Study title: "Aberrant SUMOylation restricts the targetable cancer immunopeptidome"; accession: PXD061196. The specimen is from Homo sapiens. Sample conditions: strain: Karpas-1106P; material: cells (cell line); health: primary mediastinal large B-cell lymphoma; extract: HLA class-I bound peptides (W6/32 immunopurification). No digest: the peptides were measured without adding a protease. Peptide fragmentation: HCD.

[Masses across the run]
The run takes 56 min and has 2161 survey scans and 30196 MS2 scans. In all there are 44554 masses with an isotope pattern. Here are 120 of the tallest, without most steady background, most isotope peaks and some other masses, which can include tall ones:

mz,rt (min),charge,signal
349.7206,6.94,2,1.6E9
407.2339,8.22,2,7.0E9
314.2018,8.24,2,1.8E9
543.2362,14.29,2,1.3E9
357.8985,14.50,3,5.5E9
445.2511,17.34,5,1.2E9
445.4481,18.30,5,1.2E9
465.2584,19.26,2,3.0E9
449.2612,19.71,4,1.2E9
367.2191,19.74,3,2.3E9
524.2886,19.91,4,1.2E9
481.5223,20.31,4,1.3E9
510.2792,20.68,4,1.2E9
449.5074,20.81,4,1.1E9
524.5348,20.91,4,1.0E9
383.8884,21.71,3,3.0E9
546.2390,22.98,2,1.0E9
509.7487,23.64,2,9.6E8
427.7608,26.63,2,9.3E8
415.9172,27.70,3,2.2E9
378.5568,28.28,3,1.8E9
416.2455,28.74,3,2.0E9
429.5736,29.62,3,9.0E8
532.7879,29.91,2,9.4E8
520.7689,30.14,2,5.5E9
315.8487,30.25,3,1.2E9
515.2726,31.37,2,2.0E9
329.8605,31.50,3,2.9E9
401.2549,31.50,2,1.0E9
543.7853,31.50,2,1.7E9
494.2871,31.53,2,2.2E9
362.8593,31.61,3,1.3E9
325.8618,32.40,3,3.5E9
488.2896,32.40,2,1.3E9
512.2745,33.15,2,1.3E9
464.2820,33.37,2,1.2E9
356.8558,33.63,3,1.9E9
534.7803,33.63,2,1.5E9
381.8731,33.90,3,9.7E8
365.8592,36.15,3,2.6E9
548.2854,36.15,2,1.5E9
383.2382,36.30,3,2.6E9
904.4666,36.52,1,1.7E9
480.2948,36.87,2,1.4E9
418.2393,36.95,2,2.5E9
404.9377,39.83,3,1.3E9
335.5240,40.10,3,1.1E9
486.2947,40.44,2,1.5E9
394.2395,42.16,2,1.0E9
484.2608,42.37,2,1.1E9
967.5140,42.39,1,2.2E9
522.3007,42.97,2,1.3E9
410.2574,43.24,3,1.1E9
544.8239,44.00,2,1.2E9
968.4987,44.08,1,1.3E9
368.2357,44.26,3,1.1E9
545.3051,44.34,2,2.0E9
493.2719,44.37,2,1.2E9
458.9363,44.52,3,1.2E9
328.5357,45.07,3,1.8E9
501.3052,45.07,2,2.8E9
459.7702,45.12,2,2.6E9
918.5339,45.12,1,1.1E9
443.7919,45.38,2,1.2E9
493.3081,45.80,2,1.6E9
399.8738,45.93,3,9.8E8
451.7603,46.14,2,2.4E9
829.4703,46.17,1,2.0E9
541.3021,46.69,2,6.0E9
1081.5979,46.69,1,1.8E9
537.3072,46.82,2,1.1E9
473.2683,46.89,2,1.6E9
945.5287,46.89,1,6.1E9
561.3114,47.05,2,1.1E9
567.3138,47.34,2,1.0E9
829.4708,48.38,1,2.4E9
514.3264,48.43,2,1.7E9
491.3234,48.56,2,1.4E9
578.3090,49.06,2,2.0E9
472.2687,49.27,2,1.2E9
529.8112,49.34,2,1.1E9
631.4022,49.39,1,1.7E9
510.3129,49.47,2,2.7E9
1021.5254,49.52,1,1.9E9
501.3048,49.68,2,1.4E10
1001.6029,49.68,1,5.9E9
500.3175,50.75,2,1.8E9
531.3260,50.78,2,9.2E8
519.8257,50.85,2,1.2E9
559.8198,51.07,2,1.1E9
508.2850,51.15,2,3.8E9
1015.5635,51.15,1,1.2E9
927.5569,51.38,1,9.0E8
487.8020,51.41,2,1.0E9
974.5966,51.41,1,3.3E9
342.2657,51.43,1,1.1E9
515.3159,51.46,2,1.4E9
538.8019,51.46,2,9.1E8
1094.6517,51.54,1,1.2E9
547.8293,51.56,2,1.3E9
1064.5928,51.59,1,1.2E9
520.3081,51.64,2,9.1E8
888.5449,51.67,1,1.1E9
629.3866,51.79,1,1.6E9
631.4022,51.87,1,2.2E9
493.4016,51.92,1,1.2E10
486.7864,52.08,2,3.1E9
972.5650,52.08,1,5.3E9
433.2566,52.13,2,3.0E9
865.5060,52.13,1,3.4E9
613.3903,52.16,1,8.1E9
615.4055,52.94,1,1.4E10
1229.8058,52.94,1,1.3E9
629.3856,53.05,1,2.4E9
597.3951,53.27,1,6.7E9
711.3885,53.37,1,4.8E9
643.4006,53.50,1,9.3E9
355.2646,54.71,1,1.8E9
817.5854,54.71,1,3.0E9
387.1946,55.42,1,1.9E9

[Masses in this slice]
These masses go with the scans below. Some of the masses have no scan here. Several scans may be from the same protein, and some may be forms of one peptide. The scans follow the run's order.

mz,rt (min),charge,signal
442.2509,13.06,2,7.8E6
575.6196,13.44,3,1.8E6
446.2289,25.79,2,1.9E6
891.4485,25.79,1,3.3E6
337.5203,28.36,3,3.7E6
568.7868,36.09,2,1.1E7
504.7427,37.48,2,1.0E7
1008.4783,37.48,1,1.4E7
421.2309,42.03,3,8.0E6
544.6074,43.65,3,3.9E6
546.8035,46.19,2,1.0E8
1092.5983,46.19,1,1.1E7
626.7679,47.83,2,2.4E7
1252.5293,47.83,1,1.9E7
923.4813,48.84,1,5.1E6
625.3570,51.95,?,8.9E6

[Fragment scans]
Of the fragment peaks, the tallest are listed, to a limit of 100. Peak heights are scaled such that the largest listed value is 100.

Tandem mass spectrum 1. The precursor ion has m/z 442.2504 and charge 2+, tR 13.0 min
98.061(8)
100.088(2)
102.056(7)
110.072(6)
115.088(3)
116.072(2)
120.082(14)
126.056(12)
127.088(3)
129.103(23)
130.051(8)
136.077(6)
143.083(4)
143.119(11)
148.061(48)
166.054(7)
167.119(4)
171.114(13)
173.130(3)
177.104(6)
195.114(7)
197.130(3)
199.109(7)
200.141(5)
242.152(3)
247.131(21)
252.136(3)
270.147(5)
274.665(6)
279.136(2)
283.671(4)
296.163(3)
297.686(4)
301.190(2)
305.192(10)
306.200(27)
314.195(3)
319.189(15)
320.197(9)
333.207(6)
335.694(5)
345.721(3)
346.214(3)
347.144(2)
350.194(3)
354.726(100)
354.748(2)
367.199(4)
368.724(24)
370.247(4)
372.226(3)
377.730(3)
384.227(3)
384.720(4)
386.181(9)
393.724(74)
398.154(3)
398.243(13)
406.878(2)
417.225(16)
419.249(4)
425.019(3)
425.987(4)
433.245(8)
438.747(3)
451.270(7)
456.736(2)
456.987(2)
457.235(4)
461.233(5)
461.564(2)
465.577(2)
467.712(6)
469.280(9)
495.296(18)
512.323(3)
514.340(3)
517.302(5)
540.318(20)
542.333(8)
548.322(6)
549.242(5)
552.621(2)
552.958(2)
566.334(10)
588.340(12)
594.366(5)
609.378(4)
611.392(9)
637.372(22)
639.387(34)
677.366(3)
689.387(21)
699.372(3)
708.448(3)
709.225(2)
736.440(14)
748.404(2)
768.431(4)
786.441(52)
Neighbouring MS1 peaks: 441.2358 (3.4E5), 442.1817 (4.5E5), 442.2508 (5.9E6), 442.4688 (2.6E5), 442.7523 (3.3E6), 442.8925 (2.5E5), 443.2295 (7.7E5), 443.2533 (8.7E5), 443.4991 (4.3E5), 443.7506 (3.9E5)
Interpretation: PPTAKAAVE (prob. 99%)
Fragment annotation: y8 2+ = 393.724, y8 = 786.441, y1 = 148.061, b8 2+ = 368.724, b7 = 637.372, y2 = 247.131, y7 = 689.387, internal-PTAKAA = 540.318, b5 = 495.296, b7 2+ = 319.189, b8 = 736.440, internal-AV = 171.114, internal-PTAK = 398.243, y6 = 588.340, internal-AV-CO = 143.119, b6 = 566.334, internal-PTAKA = 469.280, precursor-H2O 2+ = 433.245, y1-H2O = 130.051, b2 = 195.114, imm. E = 102.056, internal-PT = 199.109, b6-H2O 2+ = 274.665, b6-H2O = 548.322, b2-H2O = 177.104, internal-AK = 200.141, y5 = 517.302, internal-PTA = 270.147, a7 = 609.378, b6 2+ = 283.671, b4 = 367.199, y8-H2O 2+ = 384.720, internal-KAAV = 370.247, y8-H2O = 768.431, a2 = 167.119, internal-AA = 143.083, a8 = 708.448, internal-PTA-H2O = 252.136, b3 = 296.163, internal-TAKA = 372.226, internal-AAV = 242.152, internal-AA-CO = 115.088, internal-TAK = 301.190

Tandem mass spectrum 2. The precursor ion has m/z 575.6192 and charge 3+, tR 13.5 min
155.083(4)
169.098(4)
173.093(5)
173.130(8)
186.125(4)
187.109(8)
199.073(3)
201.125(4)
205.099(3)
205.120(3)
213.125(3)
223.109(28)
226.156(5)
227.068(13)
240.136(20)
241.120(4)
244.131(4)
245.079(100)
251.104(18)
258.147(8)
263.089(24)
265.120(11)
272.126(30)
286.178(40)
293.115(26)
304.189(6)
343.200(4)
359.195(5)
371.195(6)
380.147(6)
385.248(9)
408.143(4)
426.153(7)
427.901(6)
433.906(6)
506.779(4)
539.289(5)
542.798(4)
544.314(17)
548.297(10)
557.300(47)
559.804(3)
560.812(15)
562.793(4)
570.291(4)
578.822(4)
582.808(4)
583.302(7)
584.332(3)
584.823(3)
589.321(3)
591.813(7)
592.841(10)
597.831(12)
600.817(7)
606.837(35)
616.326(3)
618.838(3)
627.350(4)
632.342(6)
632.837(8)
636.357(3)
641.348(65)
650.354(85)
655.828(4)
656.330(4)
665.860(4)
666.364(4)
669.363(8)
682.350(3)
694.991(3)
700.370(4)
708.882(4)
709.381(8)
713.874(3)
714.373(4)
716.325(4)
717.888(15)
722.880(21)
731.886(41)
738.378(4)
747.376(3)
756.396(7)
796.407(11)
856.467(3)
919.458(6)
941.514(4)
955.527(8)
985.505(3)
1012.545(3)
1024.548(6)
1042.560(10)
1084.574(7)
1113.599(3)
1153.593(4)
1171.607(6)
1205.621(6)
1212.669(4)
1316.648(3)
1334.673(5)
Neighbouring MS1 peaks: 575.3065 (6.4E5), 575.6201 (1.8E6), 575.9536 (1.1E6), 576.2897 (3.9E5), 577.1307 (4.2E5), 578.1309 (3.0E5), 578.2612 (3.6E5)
Interpretation: KETGKPKGDATVSYED (prob. 99%)
Fragment annotation: y2-H2O = 245.079, b13 2+ = 650.354, b13-H2O 2+ = 641.348, b11 2+ = 557.300, b14 2+ = 731.886, b12 2+ = 606.837, internal-SY-CO = 223.109, internal-YE = 293.115, y2 = 263.089, b14-H2O 2+ = 722.880, b2-H2O = 240.136, internal-SY = 251.104, b5 = 544.314, b12-H2O 2+ = 597.831, b15 2+ = 796.407, internal-YE-CO = 265.120, b11-H2O 2+ = 548.297, internal-TV-CO = 173.130, internal-VS = 187.109, b2 = 258.147, y3 = 426.153, internal-SYE = 380.147, internal-KP = 226.156, b3 = 359.195, internal-AT = 173.093, internal-TV = 201.125, b10 2+ = 506.779, b9 = 941.514, internal-PKGDAT = 570.291, internal-GK = 186.125, y3-H2O = 408.143, internal-AT-H2O = 155.083, internal-VS-H2O = 169.098, b2-NH3 = 241.120, b12 = 1212.669, b11 = 1113.599, b10 = 1012.545

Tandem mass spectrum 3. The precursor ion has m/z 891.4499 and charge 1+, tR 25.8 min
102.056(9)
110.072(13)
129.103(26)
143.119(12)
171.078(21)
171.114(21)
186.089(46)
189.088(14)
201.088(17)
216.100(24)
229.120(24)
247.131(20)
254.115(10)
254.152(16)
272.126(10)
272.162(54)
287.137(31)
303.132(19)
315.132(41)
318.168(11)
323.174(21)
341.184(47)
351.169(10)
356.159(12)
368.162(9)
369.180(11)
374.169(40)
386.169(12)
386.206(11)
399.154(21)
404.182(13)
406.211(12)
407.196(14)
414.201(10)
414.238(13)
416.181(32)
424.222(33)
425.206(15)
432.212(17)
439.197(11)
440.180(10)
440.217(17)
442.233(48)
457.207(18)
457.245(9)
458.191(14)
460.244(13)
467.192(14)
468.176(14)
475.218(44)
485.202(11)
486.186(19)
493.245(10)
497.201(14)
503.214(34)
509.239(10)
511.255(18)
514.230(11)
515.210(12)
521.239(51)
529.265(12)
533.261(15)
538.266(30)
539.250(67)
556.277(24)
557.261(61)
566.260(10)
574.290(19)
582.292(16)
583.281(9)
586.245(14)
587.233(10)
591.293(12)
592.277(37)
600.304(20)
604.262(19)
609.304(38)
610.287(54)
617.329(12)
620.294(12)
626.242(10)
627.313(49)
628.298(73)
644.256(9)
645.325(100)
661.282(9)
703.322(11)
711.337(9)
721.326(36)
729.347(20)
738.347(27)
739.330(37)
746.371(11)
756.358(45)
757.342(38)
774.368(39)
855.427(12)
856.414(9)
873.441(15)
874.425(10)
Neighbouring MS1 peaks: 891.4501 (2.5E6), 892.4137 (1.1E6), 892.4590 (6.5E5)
Interpretation: GLTSTNAEV (prob. 99%)
Fragment annotation: b7 = 645.325, b7-NH3 = 628.298, b6-NH3 = 557.261, b3 = 272.162, b7-H2O = 627.313, b5-H2O = 442.233, b4-H2O = 341.184, b8-H2O = 756.358, internal-NAE = 315.132, internal-STNA = 374.169, b8 = 774.368, b8-NH3 = 757.342, internal-TNAE = 416.181, internal-TNA = 287.137, b6-H2O = 556.277, y2-H2O = 229.120, b2 = 171.114, y2 = 247.131, internal-STN = 303.132, b6 = 574.290, y4 = 432.212, y5 = 533.261, precursor-H2O = 873.441, internal-TSTN = 404.182, b5 = 460.244, a7 = 617.329, a2 = 143.119, y6 = 620.294, a8 = 746.371, y3 = 318.168, precursor-NH3 = 874.425, y4-H2O = 414.201, imm. E = 102.056

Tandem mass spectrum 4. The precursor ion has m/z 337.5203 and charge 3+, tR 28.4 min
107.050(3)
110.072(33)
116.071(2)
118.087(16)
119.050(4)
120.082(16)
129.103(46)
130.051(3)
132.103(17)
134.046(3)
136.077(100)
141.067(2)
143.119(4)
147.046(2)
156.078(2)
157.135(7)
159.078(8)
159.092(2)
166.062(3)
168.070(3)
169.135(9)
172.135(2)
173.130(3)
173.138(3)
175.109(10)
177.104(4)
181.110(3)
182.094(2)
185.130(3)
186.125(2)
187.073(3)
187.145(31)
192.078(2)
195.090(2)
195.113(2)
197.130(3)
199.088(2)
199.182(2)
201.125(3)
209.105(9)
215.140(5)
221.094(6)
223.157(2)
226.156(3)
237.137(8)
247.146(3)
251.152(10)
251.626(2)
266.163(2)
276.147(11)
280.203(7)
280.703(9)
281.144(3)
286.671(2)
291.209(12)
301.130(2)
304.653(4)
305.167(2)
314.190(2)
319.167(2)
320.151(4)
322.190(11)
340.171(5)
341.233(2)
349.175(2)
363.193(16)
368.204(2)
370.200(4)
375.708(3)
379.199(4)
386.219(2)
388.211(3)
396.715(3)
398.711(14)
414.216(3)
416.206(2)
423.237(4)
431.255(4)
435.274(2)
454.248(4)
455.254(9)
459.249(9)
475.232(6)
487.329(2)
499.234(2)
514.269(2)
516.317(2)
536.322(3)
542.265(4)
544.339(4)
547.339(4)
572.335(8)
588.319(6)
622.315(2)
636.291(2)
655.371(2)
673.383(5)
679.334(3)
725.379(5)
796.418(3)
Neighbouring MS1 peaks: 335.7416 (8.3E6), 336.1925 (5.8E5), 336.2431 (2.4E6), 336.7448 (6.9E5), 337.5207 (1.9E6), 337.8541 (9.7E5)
Interpretation: TLAHIHYGV (prob. 99%)
Fragment annotation: imm. Y = 136.077, imm. H = 110.072, a2 = 187.145, y1 = 118.087, y6 2+ = 363.193, y7 2+ = 398.711, internal-LAH = 322.190, y2 = 175.109, internal-HI = 251.152, internal-AHIH = 459.249, internal-AH = 209.105, y8 2+ = 455.254, internal-LA-CO = 157.135, y5 = 588.319, y4 = 475.232, internal-YG = 221.094, b2 = 215.140, b6 = 673.383, y6 = 725.379, b4 = 423.237, b2-H2O = 197.130, b5 = 536.322, internal-HIH = 388.211, internal-IHY = 414.216, internal-LA = 185.130, internal-AH-CO = 181.110, y7 = 796.418, internal-HI-CO = 223.157, internal-LAHI = 435.274, internal-HY = 301.130, b6-H2O = 655.371

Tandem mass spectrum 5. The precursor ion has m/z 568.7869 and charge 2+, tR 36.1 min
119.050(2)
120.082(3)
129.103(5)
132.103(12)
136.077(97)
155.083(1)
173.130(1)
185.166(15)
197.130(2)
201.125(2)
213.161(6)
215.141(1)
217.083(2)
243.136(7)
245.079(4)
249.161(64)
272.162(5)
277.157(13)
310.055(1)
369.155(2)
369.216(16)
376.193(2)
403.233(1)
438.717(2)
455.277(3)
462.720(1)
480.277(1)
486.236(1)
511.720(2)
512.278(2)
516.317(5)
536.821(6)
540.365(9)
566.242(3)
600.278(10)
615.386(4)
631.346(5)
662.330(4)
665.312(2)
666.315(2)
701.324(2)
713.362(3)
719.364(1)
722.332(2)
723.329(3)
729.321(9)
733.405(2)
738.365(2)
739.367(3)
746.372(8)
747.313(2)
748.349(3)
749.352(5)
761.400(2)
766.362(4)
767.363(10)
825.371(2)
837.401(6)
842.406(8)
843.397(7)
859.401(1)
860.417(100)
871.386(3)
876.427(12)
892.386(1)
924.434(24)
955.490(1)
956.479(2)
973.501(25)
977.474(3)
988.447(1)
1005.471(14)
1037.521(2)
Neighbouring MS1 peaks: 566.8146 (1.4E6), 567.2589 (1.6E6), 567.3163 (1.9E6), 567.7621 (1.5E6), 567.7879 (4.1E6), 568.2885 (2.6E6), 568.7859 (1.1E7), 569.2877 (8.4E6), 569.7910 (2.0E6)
Interpretation: YLNDRVDEL (prob. 99%)
Fragment annotation: y7 = 860.417, imm. Y = 136.077, a2 = 249.161, y8 = 973.501, b8 = 1005.471, b2 = 277.157, b7 = 876.427, y1 = 132.103, y7-H2O = 842.406, y6 = 746.372, y2-H2O = 243.136, y7-NH3 = 843.397, y5 = 631.346, internal-DE = 245.079, b5 = 662.330, a8 = 977.474, b6 = 761.400, internal-DE-CO = 217.083, a6 = 733.405, y8-NH3 = 956.479, b7 2+ = 438.717, b7-NH3 = 859.401, y8-H2O = 955.490, b8-NH3 = 988.447, internal-DRVD = 486.236

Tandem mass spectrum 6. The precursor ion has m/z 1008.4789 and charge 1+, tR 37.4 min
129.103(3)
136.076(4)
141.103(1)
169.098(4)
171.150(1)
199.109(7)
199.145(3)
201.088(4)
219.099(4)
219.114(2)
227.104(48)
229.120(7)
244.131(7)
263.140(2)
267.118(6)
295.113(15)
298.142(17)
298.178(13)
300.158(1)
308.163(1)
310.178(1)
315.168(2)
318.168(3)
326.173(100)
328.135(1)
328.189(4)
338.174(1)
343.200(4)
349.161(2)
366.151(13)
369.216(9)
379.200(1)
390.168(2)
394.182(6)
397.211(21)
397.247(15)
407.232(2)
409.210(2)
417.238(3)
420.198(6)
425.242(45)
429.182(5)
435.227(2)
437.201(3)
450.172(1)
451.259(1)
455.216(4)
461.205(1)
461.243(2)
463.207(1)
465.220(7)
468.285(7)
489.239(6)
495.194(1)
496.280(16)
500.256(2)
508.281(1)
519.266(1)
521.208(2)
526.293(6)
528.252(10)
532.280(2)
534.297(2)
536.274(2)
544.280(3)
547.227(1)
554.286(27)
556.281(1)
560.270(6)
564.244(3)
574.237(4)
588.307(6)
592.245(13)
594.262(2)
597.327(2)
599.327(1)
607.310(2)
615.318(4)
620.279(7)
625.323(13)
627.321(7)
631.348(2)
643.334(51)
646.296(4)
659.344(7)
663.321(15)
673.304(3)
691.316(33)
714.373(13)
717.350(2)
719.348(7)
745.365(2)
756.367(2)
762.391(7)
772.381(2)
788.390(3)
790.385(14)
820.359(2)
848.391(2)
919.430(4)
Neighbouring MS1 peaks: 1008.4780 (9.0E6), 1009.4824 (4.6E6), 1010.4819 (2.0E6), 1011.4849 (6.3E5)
Interpretation: YMAPEVVEA (prob. 99%)
Fragment annotation: internal-PEV = 326.173, y6 = 643.334, internal-PEVV = 425.242, b6 = 691.316, internal-PEVVE = 554.286, internal-APEV = 397.211, internal-APE = 298.142, a6 = 663.321, b2 = 295.113, b7 = 790.385, b5 = 592.245, b3 = 366.151, y6-H2O = 625.323, y7 = 714.373, a7 = 762.391, a2 = 267.118, internal-MAPE = 429.182, internal-EVV = 328.189, b8 = 919.430, y2 = 219.099, imm. Y = 136.076, b5-H2O = 574.237, y2-H2O = 201.088, y4 = 417.238, b6-H2O = 673.304, y3 = 318.168, b7-H2O = 772.381, b4 = 463.207, internal-EVV-H2O = 310.178, y3-H2O = 300.158, internal-PEV-H2O = 308.163

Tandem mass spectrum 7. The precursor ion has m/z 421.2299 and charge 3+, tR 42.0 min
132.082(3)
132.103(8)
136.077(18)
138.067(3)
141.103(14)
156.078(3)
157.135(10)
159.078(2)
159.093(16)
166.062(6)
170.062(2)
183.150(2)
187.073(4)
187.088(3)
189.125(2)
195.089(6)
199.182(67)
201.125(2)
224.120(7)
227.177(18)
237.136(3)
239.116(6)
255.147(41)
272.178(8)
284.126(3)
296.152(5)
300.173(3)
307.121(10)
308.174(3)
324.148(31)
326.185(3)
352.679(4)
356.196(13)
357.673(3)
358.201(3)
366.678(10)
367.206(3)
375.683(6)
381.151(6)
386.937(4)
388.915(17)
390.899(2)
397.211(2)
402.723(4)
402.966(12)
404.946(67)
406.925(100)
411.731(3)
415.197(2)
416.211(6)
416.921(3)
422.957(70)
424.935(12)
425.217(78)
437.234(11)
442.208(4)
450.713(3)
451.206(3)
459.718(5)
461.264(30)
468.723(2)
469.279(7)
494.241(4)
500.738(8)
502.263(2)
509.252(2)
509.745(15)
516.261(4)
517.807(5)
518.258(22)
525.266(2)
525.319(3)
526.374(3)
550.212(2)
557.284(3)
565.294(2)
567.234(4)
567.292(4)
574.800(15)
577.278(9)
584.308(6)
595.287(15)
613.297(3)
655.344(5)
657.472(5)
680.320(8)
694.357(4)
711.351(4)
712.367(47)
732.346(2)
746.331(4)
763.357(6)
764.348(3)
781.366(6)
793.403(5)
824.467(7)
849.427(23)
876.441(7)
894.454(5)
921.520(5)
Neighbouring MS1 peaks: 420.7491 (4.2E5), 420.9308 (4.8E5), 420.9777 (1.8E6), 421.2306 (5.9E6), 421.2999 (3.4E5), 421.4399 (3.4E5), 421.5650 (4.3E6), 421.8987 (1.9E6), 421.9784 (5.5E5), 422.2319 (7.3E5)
Interpretation: LLWHGADITHV (prob. 99%)
Fragment annotation: y8 2+ = 425.217, a2 = 199.182, y7 = 712.367, y2 = 255.147, y8 = 849.427, y9 2+ = 518.258, b2 = 227.177, imm. W = 159.093, y10 2+ = 574.800, y3 = 356.196, internal-LWH = 437.234, y4 = 469.279, y5 = 584.308, y8-H2O 2+ = 416.211, b7 = 793.403, y6 = 655.344, y7-H2O = 694.357, y2-H2O = 237.136, y9-H2O 2+ = 509.252

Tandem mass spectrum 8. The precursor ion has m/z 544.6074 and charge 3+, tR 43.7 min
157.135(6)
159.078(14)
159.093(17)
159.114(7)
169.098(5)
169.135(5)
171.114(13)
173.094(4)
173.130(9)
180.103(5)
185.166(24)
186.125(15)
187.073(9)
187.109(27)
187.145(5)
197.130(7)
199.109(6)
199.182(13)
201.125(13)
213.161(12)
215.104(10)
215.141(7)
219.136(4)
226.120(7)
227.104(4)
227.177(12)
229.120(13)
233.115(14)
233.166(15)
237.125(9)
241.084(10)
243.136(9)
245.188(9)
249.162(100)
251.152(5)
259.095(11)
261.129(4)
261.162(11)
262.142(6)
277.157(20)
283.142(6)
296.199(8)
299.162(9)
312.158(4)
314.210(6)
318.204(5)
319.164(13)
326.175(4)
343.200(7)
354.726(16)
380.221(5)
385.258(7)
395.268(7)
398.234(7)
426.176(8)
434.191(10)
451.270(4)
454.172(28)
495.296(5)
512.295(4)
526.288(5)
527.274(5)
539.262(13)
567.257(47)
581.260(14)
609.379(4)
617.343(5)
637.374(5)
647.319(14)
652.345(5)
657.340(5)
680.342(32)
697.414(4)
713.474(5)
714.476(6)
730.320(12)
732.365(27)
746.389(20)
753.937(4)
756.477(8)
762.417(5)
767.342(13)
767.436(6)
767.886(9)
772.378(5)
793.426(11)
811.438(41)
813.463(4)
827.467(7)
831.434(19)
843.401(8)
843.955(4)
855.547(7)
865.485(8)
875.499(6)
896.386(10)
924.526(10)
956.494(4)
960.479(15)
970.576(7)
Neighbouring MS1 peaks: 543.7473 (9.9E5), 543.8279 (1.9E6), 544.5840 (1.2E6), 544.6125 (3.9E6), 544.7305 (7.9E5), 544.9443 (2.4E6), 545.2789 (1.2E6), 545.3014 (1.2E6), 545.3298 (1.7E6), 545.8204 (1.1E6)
Compared with scan 1, this peptide measures about 748.31 Da heavier. Shared peaks include scan 1's b5 and b7. Moved by the same mass, divided by the ion's charge: that scan's y1 to 896.386 (y7 here), y8 2+ to 767.886 (y14 2+ here).
Interpretation: PPTAKAAVEWFDGKD (prob. 90%)
Fragment annotation: imm. W = 159.093, y5 = 581.260, y6 = 767.342, y3 = 319.164, y7 = 896.386, y4 = 434.191, y14 2+ = 767.886, b9 = 865.485, y2 = 262.142, b7 = 637.374, b5 = 495.296, b12 2+ = 657.340, b10 2+ = 526.288, a7 = 609.379

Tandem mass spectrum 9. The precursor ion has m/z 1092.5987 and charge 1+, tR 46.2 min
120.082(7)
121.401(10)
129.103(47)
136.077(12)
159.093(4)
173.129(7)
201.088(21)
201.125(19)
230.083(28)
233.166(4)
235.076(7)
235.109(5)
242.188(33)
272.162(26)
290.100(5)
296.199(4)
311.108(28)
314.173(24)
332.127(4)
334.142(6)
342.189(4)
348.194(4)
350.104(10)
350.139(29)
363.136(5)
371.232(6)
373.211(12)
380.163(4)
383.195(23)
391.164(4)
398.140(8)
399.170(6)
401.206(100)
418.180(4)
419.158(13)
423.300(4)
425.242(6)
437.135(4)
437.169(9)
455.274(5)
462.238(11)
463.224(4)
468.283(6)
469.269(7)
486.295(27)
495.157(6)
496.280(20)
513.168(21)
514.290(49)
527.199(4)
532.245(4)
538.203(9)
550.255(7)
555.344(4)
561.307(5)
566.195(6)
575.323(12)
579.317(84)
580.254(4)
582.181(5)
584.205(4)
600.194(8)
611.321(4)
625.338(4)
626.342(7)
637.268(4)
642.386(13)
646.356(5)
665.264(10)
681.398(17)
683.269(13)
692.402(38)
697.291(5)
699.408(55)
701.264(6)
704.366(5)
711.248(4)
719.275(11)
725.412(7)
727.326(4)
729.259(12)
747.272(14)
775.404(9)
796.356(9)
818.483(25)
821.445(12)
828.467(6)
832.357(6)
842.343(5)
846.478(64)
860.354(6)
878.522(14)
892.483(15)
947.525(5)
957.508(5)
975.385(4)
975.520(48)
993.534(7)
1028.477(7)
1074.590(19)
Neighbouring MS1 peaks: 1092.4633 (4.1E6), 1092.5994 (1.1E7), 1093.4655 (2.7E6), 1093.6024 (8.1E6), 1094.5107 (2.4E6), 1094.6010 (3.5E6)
Interpretation: SLAELKGFEV (prob. 99%)
Fragment annotation: b4 = 401.206, y5 = 579.317, b8 = 846.478, b7 = 699.408, b5 = 514.290, b9 = 975.520, y6 = 692.402, internal-LK = 242.188, a5 = 486.295, b3 = 272.162, a8 = 818.483, internal-LAE = 314.173, internal-AE = 201.088, b5-H2O = 496.280, precursor-H2O = 1074.590, b2 = 201.125, b7-H2O = 681.398, y8 = 892.483, b6 = 642.386, y7 = 821.445, a4 = 373.211, internal-KGFE = 462.238, a2 = 173.129, imm. F = 120.082, internal-GFE = 334.142, b8-H2O = 828.467, internal-ELK = 371.232, b9-H2O = 957.508, a9 = 947.525, y5-H2O = 561.307

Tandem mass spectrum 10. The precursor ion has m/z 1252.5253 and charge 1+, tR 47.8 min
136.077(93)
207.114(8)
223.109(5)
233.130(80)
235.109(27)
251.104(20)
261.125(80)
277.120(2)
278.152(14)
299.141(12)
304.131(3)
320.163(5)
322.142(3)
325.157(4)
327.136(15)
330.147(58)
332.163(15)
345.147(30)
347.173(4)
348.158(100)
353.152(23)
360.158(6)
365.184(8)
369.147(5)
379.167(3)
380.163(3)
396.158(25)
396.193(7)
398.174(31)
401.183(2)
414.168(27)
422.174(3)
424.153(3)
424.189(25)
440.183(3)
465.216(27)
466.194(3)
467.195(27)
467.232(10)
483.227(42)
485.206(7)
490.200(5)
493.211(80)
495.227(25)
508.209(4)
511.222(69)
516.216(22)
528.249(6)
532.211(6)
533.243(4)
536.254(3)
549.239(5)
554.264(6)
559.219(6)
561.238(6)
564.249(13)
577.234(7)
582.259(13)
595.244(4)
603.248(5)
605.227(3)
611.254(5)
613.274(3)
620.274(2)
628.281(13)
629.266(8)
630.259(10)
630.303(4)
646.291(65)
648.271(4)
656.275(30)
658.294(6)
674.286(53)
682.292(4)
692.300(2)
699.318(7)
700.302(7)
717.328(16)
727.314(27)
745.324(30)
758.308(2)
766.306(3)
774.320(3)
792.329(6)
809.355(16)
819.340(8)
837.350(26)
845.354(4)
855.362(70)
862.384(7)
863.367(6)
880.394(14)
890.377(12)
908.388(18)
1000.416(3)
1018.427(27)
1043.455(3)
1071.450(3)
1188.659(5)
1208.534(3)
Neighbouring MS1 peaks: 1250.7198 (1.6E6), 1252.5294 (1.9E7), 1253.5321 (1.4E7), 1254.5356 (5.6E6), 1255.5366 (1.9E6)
Interpretation: YAYPYSYYY (prob. 99%)
Fragment annotation: internal-PYS = 348.158, imm. Y = 136.077, y6 = 855.362, internal-YPYS = 511.222, internal-PYS-H2O = 330.147, internal-PYSYY = 674.286, b3 = 398.174, y2 = 345.147, b6 = 745.324, b6-H2O = 727.314, internal-YSY = 414.168, b2 = 235.109, y7 = 1018.427, y6-H2O = 837.350, internal-YSY-H2O = 396.158, b4 = 495.227, internal-YPY = 424.189, b7 = 908.388, a6 = 717.328, internal-AYP = 332.163, y2-H2O = 327.136, a7 = 880.394, b7-H2O = 890.377, a4 = 467.232, a2 = 207.114, y4-H2O = 577.234, b5 = 658.294, y3-H2O = 490.200, y4 = 595.244, y3 = 508.209, y7-H2O = 1000.416, a8 = 1043.455, b8 = 1071.450, y5 = 758.308

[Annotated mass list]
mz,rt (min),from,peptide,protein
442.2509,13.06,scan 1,PPTAKAAVE,EWSR1
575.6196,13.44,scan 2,KETGKPKGDATVSYED,EWSR1
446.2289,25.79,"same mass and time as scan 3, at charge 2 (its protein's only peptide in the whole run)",GLTSTNAEV,TFDP2 (rests on one peptide)
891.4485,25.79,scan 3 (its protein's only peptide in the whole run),GLTSTNAEV,TFDP2 (rests on one peptide)
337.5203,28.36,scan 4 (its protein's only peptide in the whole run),TLAHIHYGV,SELENOI (rests on one peptide)
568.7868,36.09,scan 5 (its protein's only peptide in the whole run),YLNDRVDEL,NT5C3A (rests on one peptide)
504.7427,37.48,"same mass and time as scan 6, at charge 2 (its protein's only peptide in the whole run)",YMAPEVVEA,MKNK2 (rests on one peptide)
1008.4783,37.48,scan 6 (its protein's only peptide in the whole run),YMAPEVVEA,MKNK2 (rests on one peptide)
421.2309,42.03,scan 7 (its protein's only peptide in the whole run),LLWHGADITHV,ANKRD42 (rests on one peptide)
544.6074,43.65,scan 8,PPTAKAAVEWFDGKD,EWSR1
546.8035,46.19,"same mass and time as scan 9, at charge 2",SLAELKGFEV,POLE
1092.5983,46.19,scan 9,SLAELKGFEV,POLE
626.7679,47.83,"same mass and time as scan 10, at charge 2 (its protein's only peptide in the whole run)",YAYPYSYYY,LENG8 (rests on one peptide)
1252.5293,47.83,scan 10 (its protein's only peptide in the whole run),YAYPYSYYY,LENG8 (rests on one peptide)
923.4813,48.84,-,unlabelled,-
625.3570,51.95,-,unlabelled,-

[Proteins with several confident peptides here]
- Scans 1, 2 and 8: 3 peptides of RNA-binding protein EWS (EWSR1, Q01844). These scans cover residues 404-434 of its 656 residues.